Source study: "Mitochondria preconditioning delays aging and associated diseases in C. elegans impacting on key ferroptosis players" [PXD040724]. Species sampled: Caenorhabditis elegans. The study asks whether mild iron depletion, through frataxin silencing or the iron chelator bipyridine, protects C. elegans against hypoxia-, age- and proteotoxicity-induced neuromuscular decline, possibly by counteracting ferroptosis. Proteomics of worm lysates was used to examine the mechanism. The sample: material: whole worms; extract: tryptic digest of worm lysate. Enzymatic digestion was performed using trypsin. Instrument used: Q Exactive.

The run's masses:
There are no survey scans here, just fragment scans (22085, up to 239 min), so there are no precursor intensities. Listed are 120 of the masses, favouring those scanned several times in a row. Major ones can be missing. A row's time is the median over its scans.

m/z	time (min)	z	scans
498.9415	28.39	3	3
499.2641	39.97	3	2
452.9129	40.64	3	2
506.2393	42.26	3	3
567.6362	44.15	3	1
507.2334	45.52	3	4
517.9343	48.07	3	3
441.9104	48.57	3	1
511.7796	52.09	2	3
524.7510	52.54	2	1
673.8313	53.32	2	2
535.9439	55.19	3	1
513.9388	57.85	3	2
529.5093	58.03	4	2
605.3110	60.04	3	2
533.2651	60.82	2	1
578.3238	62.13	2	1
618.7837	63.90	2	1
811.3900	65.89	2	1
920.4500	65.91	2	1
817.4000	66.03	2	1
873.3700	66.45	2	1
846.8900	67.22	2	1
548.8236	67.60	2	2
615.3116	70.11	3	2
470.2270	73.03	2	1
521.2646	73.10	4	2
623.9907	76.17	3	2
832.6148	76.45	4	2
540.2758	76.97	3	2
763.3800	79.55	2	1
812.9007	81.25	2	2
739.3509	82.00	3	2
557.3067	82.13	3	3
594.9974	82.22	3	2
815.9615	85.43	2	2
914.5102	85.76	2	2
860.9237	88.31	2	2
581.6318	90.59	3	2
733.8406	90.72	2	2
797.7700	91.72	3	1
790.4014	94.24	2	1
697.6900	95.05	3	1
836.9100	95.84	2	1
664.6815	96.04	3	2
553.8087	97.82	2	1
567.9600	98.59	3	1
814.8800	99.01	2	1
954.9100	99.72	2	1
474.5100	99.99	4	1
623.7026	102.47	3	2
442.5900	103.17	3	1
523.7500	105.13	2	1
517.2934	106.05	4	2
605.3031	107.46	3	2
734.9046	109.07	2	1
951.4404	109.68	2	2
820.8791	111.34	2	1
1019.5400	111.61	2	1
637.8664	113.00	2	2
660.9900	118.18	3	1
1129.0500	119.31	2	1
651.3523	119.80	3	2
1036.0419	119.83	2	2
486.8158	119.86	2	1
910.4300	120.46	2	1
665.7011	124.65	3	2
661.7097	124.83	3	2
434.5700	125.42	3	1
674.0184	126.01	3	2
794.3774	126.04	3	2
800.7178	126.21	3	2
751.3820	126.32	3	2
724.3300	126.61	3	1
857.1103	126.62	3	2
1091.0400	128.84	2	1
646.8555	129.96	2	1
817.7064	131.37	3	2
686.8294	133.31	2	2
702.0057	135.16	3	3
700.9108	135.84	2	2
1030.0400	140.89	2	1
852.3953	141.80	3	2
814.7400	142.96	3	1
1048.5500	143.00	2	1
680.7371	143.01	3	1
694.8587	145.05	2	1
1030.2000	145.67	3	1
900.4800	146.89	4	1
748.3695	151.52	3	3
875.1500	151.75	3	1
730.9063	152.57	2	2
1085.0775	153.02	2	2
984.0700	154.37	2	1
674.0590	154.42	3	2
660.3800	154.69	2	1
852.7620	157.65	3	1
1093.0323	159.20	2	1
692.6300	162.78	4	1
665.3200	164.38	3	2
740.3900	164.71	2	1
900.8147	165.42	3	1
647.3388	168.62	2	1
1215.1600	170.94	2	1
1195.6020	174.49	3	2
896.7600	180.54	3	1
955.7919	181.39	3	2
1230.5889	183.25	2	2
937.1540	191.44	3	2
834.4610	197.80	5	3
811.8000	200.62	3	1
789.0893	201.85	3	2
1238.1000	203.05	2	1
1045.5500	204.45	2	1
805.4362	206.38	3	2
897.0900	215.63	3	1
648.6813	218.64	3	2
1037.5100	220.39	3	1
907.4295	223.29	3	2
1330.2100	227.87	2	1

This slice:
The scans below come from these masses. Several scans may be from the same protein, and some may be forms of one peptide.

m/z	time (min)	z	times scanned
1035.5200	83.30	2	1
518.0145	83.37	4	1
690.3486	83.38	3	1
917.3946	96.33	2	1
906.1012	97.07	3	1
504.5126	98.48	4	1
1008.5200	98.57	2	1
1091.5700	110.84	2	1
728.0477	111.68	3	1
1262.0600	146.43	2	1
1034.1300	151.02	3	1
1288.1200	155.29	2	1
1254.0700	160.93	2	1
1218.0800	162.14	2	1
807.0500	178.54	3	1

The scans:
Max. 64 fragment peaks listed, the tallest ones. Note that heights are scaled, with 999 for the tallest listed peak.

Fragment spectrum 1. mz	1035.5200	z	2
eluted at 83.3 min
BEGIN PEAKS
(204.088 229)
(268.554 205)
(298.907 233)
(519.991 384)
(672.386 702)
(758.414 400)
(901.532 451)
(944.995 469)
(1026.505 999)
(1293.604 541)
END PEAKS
Peaks accounted for: {"y5": 672.386, "y7 +TK": 901.532, "p-NH3^2": 1026.505}
Top candidate: YFEDEELNKTKPIWTR with an M+1 precursor
Match confidence: 45%
Other possibilities: YFEDEELN[+0.9840]KTKPIWTR (15%)
Source protein: Heat shock protein 90 (hsp-90, Q18688), if the peptide is right

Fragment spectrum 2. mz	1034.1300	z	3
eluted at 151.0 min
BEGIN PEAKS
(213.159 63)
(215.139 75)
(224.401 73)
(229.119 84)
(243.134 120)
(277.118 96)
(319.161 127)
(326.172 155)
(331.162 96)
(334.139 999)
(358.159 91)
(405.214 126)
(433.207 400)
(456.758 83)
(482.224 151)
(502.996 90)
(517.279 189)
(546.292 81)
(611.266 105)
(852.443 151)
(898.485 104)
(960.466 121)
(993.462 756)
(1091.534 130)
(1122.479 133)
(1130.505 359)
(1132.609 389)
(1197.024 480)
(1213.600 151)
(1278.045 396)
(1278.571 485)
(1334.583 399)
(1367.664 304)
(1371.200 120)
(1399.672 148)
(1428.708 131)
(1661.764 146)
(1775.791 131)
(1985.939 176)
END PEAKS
Peaks accounted for: -
Top candidate: no confident match

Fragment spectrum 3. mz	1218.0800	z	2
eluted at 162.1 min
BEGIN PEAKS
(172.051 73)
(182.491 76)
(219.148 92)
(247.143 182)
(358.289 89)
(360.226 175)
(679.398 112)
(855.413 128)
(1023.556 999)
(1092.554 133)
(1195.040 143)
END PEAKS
Peaks accounted for: {"y8": 1023.556, "b2 +VF": 247.143, "b3 +I": 360.226, "a2": 219.148}
Top candidate: VFIMENC[+57.0215]EELM[+15.9949]PEYLNFIK
Match confidence: 40%
Other possibilities: VFIM[+15.9949]ENC[+57.0215]EELMPEYLNFIK (20%)
Source protein: Heat shock protein 90 (hsp-90, Q18688), if the peptide is right

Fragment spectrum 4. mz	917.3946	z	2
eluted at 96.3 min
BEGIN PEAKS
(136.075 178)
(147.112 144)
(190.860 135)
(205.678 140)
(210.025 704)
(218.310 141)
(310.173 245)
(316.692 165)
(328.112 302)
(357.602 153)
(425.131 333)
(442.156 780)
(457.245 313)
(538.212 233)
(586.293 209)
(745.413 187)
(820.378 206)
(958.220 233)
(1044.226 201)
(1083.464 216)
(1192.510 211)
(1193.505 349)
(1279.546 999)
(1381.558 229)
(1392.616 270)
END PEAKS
Peaks accounted for: {"y1 +K": 147.112, "y2 +Y": 310.173, "y3 +F": 457.245, "y4 +E": 586.293, "y6 +YA": 820.378, "y9 +NEE": 1192.510, "y10 +S": 1279.546, "y11 +I": 1392.616, "b4": 442.156, "b4-NH3": 425.131, "b5-NH3": 538.212, "internal PDD": 328.112, "imm(Y)": 136.075}
Top candidate: NPDDISNEEYAEFYK
Match confidence: 99%
Source protein: Heat shock protein 90 (hsp-90, Q18688)

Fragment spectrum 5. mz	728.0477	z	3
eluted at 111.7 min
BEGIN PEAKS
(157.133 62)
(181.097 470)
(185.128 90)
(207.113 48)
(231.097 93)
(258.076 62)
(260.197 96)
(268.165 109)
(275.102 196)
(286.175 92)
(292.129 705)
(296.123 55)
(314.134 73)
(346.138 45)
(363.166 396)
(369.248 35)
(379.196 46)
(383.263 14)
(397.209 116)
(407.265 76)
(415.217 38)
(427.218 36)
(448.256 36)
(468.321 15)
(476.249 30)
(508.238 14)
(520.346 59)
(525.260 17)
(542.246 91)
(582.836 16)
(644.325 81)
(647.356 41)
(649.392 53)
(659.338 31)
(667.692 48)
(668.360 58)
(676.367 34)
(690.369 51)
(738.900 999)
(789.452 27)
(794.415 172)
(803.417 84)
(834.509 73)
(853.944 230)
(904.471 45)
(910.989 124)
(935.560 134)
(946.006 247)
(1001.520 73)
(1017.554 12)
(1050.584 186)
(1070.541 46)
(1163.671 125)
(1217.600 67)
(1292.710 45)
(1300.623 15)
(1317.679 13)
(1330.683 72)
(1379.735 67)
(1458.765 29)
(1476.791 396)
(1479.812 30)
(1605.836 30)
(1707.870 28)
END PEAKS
Peaks accounted for: {"y2 +IK": 260.197, "y3 +F": 407.265, "y4 +L": 520.346, "y5 +E": 649.392, "y7 +GK": 834.509, "y8 +T": 935.560, "y9 +D": 1050.584, "y10 +L": 1163.671, "y11 +E": 1292.710, "y12 +S": 1379.735, "y12^2": 690.369, "y13 +P": 1476.791, "y13^2": 738.900, "y14 +E": 1605.836, "y14^2": 803.417, "y15^2 +T": 853.944, "y17^2 +AL": 946.006, "b2 +YQ": 292.129, "b3 +A": 363.166, "b4 +L": 476.249, "y14-H2O^2": 794.415, "y18-NH3^2": 1001.520, "b2-NH3": 275.102, "b3-NH3": 346.138, "a4": 448.256, "internal AL-CO": 157.133, "internal AL": 185.128, "internal TE": 231.097, "internal ALT-H2O": 268.165, "internal ALT": 286.175, "internal EPS-H2O": 296.123, "internal EPS": 314.134, "internal ALTE": 415.217, "internal PSEL": 427.218, "internal PSELD": 542.246}
Top candidate: YQALTEPSELDTGKELFIK
Match confidence: 99%
Source protein: Heat shock protein 90 (hsp-90, Q18688)

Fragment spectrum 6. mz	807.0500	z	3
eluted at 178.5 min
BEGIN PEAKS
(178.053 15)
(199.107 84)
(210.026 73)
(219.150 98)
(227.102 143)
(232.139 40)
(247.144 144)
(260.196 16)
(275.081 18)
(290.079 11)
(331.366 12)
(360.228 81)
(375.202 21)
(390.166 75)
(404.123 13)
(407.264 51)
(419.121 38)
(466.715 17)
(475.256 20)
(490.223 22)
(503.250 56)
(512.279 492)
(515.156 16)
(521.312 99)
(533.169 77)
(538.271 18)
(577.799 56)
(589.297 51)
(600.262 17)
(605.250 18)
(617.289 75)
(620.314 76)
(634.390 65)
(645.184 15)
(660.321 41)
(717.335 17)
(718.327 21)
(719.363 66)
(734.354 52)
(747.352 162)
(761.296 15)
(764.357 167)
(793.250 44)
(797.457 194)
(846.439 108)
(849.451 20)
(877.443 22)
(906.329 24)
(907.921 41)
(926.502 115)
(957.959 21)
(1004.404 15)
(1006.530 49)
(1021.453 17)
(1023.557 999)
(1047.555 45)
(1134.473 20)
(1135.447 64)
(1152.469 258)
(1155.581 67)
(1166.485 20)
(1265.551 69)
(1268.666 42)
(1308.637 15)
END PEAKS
Peaks accounted for: {"y2 +IK": 260.196, "y3 +F": 407.264, "y4 +N": 521.312, "y5 +L": 634.390, "y6 +Y": 797.457, "y7 +E": 926.502, "y8 +P": 1023.557, "y8^2": 512.279, "y9^2 +M": 577.799, "b2 +VF": 247.144, "b3 +I": 360.228, "b5 +ME": 620.314, "b6 +N": 734.354, "b9 +C[+57.0215]EE": 1152.469, "b10 +L": 1265.551, "y8-NH3": 1006.530, "y16-H2O^2": 1021.453, "b6-NH3": 717.335, "b9-H2O": 1134.473, "b9-NH3": 1135.447, "a2": 219.150, "internal PE-CO": 199.107, "internal PE": 227.102, "internal NC[+57.0215]": 275.081, "internal C[+57.0215]E": 290.079, "internal LNF": 375.202, "internal PEY": 390.166, "internal ENC[+57.0215]": 404.123, "internal C[+57.0215]EE": 419.121, "internal PEYL": 503.250, "internal ENC[+57.0215]E": 533.169, "internal PEYLN": 617.289, "internal PEYLNF": 764.357}
Top candidate: VFIMENC[+57.0215]EELMPEYLNFIK
Match confidence: 99%
Source protein: Heat shock protein 90 (hsp-90, Q18688)

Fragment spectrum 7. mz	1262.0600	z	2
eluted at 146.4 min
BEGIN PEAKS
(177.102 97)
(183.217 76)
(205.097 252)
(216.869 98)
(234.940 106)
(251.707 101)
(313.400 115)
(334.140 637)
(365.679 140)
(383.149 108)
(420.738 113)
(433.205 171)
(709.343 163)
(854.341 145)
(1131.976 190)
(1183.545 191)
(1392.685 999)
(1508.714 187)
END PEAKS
Peaks accounted for: {"y11": 1392.685, "b2 +GF": 205.097, "b3 +E": 334.140, "b4 +V": 433.205, "a2": 177.102}
Top candidate: GFEVLYM[+15.9949]C[+57.0215]DPIDEYC[+57.0215]VQQLK
Match confidence: 90%
Source protein: Heat shock protein 90 (hsp-90, Q18688)

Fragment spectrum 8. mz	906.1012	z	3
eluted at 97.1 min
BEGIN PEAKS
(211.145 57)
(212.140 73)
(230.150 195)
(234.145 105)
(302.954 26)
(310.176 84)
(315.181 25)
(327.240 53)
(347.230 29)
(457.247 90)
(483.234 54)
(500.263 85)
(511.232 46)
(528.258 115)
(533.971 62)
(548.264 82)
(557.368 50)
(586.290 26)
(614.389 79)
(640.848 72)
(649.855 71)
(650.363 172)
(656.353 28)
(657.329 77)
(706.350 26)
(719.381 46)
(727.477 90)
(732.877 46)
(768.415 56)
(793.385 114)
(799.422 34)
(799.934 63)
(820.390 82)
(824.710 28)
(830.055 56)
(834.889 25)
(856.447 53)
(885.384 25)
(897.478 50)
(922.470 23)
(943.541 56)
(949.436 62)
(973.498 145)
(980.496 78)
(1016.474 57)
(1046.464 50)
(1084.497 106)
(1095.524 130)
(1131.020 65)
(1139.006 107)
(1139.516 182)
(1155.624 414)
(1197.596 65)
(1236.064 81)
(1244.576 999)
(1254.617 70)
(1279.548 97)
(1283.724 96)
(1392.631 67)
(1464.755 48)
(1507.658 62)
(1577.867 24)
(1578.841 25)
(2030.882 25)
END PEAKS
Against scan 4, the neutral mass is about 882.51 Da heavier. Shared peaks include scan 4's y2, y3, y4, y6, y10 and y11.
Peaks accounted for: {"y2 +YK": 310.176, "y3 +F": 457.247, "y4 +E": 586.290, "y5 +A": 657.329, "y6 +Y": 820.390, "y7 +E": 949.436, "y10 +SNE": 1279.548, "y11 +I": 1392.631, "y12 +D": 1507.658, "y18^2": 1139.006, "b2 +TK": 230.150, "b12^2": 719.381, "b2-H2O": 212.140, "y18^2 iso1": 1139.516}
Top candidate: TKPIWTRNPDDISNEEYAEFYK
Match confidence: 99%
Source protein: Heat shock protein 90 (hsp-90, Q18688)
Looks chimeric with: VNAGWKPDTDIGPLISK, 2+, precursor 905.99. Ions: y2 234.145, y3 347.230, b5 528.258, y5 557.368, y6 614.389, b6 656.353, y7 727.477, y9 943.541, y11 1155.624, b11 1197.596, b12 1254.617, y12 1283.724, b14 1464.755

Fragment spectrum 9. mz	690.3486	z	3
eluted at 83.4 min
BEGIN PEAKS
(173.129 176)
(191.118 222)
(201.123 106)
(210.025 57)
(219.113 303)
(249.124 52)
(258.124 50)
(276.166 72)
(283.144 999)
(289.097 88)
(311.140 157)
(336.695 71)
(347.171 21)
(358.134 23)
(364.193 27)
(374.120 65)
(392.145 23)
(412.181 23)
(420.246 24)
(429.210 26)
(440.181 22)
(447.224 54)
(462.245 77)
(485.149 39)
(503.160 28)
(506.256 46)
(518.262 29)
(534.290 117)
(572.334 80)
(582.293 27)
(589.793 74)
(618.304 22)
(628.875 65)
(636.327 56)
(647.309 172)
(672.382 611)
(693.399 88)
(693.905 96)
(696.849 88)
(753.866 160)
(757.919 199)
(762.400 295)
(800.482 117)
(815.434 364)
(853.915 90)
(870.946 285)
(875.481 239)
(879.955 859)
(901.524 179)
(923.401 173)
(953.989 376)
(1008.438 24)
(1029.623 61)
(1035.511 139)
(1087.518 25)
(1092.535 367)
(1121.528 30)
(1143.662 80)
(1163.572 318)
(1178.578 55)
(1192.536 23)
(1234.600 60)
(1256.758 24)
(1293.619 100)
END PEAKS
Peaks accounted for: {"y2 +TR": 276.166, "y3 +W": 462.245, "y5 +PI": 672.382, "y5^2": 336.695, "y6 +K": 800.482, "y7 +T": 901.524, "y8 +K": 1029.623, "y9 +N": 1143.662, "y9^2": 572.334, "y10^2 +L": 628.875, "y11^2 +E": 693.399, "y12^2 +E": 757.919, "y13^2 +D": 815.434, "y14^2 +E": 879.955, "b2 +YF": 311.140, "b3 +E": 440.181, "y14-H2O^2": 870.946, "a2": 283.144, "internal EDE": 374.120, "internal FED": 392.145, "internal EDEE": 503.160, "y11^2 iso1": 693.905}
Top candidate: YFEDEELNKTKPIWTR
Match confidence: 99%
Source protein: Heat shock protein 90 (hsp-90, Q18688)

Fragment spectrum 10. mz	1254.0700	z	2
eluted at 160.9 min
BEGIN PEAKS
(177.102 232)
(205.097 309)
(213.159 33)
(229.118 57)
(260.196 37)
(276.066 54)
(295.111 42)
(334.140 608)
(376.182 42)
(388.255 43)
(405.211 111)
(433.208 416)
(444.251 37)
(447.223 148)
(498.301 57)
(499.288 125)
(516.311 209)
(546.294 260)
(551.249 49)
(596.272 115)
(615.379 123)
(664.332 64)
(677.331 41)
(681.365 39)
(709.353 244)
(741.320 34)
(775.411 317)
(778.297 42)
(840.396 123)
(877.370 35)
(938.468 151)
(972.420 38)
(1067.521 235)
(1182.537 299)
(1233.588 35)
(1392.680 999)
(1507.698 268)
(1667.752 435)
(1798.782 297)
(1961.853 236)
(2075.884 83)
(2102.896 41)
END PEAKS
Compared with scan 7, this peptide measures about 15.98 Da lighter. The peaks in common include scan 7's b2, b3, b4 and y11.
Peaks accounted for: {"y2 +LK": 260.196, "y3 +Q": 388.255, "y4 +Q": 516.311, "y5 +V": 615.379, "y6 +C[+57.0215]": 775.411, "y7 +Y": 938.468, "y8 +E": 1067.521, "y9 +D": 1182.537, "y11 +PI": 1392.680, "y12 +D": 1507.698, "y13 +C[+57.0215]": 1667.752, "y14 +M": 1798.782, "y15 +Y": 1961.853, "b2 +GF": 205.097, "b3 +E": 334.140, "b4 +V": 433.208, "b5 +L": 546.294, "b6 +Y": 709.353, "b7 +M": 840.396, "y4-H2O": 498.301, "y4-NH3": 499.288, "y15-H2O^2": 972.420, "a2": 177.102, "a4": 405.211, "internal VL": 213.159, "internal EV": 229.118, "internal C[+57.0215]D": 276.066, "internal YM": 295.111}
Top candidate: GFEVLYMC[+57.0215]DPIDEYC[+57.0215]VQQLK
Match confidence: 99%
Source protein: Heat shock protein 90 (hsp-90, Q18688)

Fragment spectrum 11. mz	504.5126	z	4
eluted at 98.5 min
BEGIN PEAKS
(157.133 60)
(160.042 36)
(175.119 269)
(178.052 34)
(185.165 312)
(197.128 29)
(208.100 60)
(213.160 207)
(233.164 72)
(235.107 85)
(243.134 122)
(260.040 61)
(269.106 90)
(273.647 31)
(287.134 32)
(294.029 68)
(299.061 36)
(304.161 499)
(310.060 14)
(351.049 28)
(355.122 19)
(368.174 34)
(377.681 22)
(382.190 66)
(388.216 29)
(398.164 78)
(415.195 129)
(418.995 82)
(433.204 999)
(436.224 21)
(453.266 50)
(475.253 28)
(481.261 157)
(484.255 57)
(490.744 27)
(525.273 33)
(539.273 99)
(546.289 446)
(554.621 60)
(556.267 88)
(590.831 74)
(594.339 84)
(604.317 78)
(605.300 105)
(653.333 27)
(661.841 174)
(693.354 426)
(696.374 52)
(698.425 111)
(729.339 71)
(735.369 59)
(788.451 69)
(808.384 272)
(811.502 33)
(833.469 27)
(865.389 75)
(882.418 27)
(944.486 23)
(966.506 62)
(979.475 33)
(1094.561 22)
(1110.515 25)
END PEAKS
Peaks accounted for: {"y1 +R": 175.119, "y2 +E": 304.161, "y3 +E": 433.204, "y4 +L": 546.289, "y4^2": 273.647, "y5 +F": 693.354, "y6 +D": 808.384, "y8^2 +QI": 525.273, "b2 +IV": 213.160, "b4 +MH": 481.261, "b5 +I": 594.339, "b8 +KED": 966.506, "b9 +Q": 1094.561, "b11^2 +ID": 661.841, "b12^2 +F": 735.369, "y2-NH3": 287.134, "y3-H2O": 415.195, "y3-H2O^2": 208.100, "b7-H2O": 833.469, "b9-NH3^2": 539.273, "b11-NH3^2": 653.333, "a2": 185.165, "a4": 453.266, "internal LE": 243.134, "internal MH": 269.106, "internal VMH": 368.174, "internal MHI": 382.190}
Top candidate: IVMHIKEDQIDFLEER
Match confidence: 99%
Source protein: Heat shock protein 90 (hsp-90, Q18688)

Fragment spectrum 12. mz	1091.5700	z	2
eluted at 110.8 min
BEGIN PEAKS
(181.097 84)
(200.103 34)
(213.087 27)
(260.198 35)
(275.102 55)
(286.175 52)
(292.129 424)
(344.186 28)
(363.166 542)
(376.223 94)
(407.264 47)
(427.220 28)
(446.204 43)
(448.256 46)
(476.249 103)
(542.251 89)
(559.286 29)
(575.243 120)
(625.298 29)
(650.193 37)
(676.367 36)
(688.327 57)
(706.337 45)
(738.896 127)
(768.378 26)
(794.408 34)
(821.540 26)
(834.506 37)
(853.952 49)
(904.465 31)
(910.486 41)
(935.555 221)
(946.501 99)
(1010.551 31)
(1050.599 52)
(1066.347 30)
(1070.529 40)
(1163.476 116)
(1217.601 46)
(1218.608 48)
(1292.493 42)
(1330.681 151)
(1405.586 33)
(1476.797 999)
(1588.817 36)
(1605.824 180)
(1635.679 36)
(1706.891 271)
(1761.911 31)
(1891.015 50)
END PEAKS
Same neutral mass as scan 5, at another charge. Recurring here: scan 5's y3, y7, y8, y9, y13, y13^2, y14 and y15^2.
Peaks accounted for: {"y2 +IK": 260.198, "y3 +F": 407.264, "y7": 834.506, "y8 +T": 935.555, "y9 +D": 1050.599, "y13": 1476.797, "y13^2": 738.896, "y14 +E": 1605.824, "y15 +T": 1706.891, "y15^2": 853.952, "y16^2 +L": 910.486, "y17 +A": 1891.015, "b2 +YQ": 292.129, "b3 +A": 363.166, "b4 +L": 476.249, "b6 +TE": 706.337, "y14-NH3": 1588.817, "y14-H2O^2": 794.408, "b2-NH3": 275.102, "b5-H2O": 559.286, "b6-H2O": 688.327, "a4": 448.256, "internal QA": 200.103, "internal ALT": 286.175, "internal PSEL": 427.220}
Top candidate: YQALTEPSELDTGKELFIK
Match confidence: 99%
Source protein: Heat shock protein 90 (hsp-90, Q18688)

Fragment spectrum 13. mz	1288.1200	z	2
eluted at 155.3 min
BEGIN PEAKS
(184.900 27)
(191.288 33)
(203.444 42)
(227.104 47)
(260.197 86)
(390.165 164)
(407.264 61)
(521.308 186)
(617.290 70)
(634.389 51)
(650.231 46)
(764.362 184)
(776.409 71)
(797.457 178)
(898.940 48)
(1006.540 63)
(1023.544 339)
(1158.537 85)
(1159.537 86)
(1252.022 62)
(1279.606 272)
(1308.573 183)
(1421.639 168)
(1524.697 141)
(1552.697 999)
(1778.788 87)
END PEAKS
Compared with scan 6, this peptide measures about 156.10 Da heavier. Shared peaks include scan 6's y2, y3, y4, y5, y6 and y8. Shifted by that mass: scan 6's b5 to 776.409 (b6 here), b9 to 1308.573 (b10 here), b10 to 1421.639 (b11 here).
Peaks accounted for: {"y2 +IK": 260.197, "y3 +F": 407.264, "y4 +N": 521.308, "y5 +L": 634.389, "y6 +Y": 797.457, "y8 +PE": 1023.544, "b6": 776.409, "b10": 1308.573, "b11 +L": 1421.639, "b12 +M": 1552.697, "b14 +PE": 1778.788, "b18^2": 1158.537, "y8-NH3": 1006.540, "a12": 1524.697, "p-NH3^2": 1279.606, "internal PE": 227.104, "internal PEY": 390.165, "internal PEYLN": 617.290, "internal PEYLNF": 764.362}
Top candidate: RVFIMENC[+57.0215]EELMPEYLNFIK
Match confidence: 90%
Source protein: Heat shock protein 90 (hsp-90, Q18688)

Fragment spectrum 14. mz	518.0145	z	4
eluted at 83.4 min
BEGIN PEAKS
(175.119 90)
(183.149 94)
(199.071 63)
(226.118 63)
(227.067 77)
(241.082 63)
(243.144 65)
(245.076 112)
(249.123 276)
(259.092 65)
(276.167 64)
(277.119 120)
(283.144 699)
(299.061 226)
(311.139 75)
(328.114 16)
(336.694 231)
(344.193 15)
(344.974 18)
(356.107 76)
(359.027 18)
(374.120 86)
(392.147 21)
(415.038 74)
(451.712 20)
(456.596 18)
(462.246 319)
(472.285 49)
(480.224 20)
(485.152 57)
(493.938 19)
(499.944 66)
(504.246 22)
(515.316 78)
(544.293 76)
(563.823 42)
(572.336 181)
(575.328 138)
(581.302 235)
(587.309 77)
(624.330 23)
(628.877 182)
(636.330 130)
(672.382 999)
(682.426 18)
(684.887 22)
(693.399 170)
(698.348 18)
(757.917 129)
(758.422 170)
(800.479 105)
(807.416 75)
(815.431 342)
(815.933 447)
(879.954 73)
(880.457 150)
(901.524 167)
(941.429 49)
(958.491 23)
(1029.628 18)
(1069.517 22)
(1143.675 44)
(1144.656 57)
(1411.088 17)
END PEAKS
Same neutral mass as scan 9, in a different charge state and at about the same time. Recurring here: that scan's y7, y8, y9^2, y10^2, y11^2, y12^2, y13^2 and y14^2.
Peaks accounted for: {"y1 +R": 175.119, "y2 +T": 276.167, "y3 +W": 462.246, "y4 +I": 575.328, "y5 +P": 672.382, "y5^2": 336.694, "y6 +K": 800.479, "y7 +T": 901.524, "y8 +K": 1029.628, "y8^2": 515.316, "y9^2 +N": 572.336, "y10^2 +L": 628.877, "y11^2 +E": 693.399, "y12^2 +E": 757.917, "y13^2 +D": 815.431, "y14^2 +E": 879.954, "b2 +YF": 311.139, "y9-NH3^2": 563.823, "y11-NH3^2": 684.887, "a2": 283.144, "internal ED-H2O": 227.067, "internal EE-H2O": 241.082, "internal NK": 243.144, "internal ED": 245.076, "internal FE-CO": 249.123, "internal EE": 259.092, "internal FE": 277.119, "internal NKT": 344.193, "internal EDE-H2O": 356.107, "internal EDE": 374.120, "internal FED": 392.147, "internal NKTK": 472.285, "y12^2 iso1": 758.422, "y13^2 iso1": 815.933, "y14^2 iso1": 880.457}
Top candidate: YFEDEELNKTKPIWTR
Match confidence: 99%
Source protein: Heat shock protein 90 (hsp-90, Q18688)

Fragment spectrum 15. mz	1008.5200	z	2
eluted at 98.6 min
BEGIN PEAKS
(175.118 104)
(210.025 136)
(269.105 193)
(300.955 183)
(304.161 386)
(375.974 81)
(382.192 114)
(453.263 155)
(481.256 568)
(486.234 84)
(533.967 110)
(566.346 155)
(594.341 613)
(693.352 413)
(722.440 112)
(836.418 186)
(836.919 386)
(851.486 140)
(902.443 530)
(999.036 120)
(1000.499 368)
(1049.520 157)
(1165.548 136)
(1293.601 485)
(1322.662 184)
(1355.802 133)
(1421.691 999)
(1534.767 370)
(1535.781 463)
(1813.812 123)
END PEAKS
Peaks accounted for: {"y1 +R": 175.118, "y2 +E": 304.161, "y5 +FLE": 693.352, "y8 +QID": 1049.520, "y10 +ED": 1293.601, "y11 +K": 1421.691, "y12 +I": 1534.767, "y13^2 +H": 836.418, "b4": 481.256, "b5 +I": 594.341, "b6 +K": 722.440, "b7 +E": 851.486, "b11": 1322.662, "a4": 453.263, "a5": 566.346, "internal MH": 269.105, "internal MHI": 382.192, "y13^2 iso1": 836.919, "y12 iso1": 1535.781}
Top candidate: IVMHIKEDQIDFLEER with an M+1 precursor
Match confidence: 99%
Source protein: Heat shock protein 90 (hsp-90, Q18688)

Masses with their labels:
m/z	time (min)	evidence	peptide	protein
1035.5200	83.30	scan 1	YFEDEELNKTKPIWTR with an M+1 precursor (only a guess)	hsp-90, if the peptide is right
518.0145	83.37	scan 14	YFEDEELNKTKPIWTR	hsp-90
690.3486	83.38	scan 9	YFEDEELNKTKPIWTR	hsp-90
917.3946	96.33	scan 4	NPDDISNEEYAEFYK	hsp-90
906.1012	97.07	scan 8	TKPIWTRNPDDISNEEYAEFYK	hsp-90
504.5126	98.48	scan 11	IVMHIKEDQIDFLEER	hsp-90
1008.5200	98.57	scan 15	IVMHIKEDQIDFLEER with an M+1 precursor	hsp-90
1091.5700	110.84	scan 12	YQALTEPSELDTGKELFIK	hsp-90
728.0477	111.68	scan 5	YQALTEPSELDTGKELFIK	hsp-90
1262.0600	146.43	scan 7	GFEVLYM[+15.9949]C[+57.0215]DPIDEYC[+57.0215]VQQLK	hsp-90
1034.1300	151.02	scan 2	unassigned	-
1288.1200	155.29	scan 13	RVFIMENC[+57.0215]EELMPEYLNFIK	hsp-90
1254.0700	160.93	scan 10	GFEVLYMC[+57.0215]DPIDEYC[+57.0215]VQQLK	hsp-90
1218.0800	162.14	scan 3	VFIMENC[+57.0215]EELM[+15.9949]PEYLNFIK (only a guess)	hsp-90, if the peptide is right
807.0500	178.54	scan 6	VFIMENC[+57.0215]EELMPEYLNFIK	hsp-90

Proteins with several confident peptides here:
- Scans 4, 5, 6, 7, 8, 9, 10, 11, 12, 13, 14 and 15: 8 peptides of Heat shock protein 90 (hsp-90, Q18688). These scans cover residues 49-67, 174-189, 255-285, 338-357 and 485-504 of its 702 residues. Scans 1 and 3 may belong here too.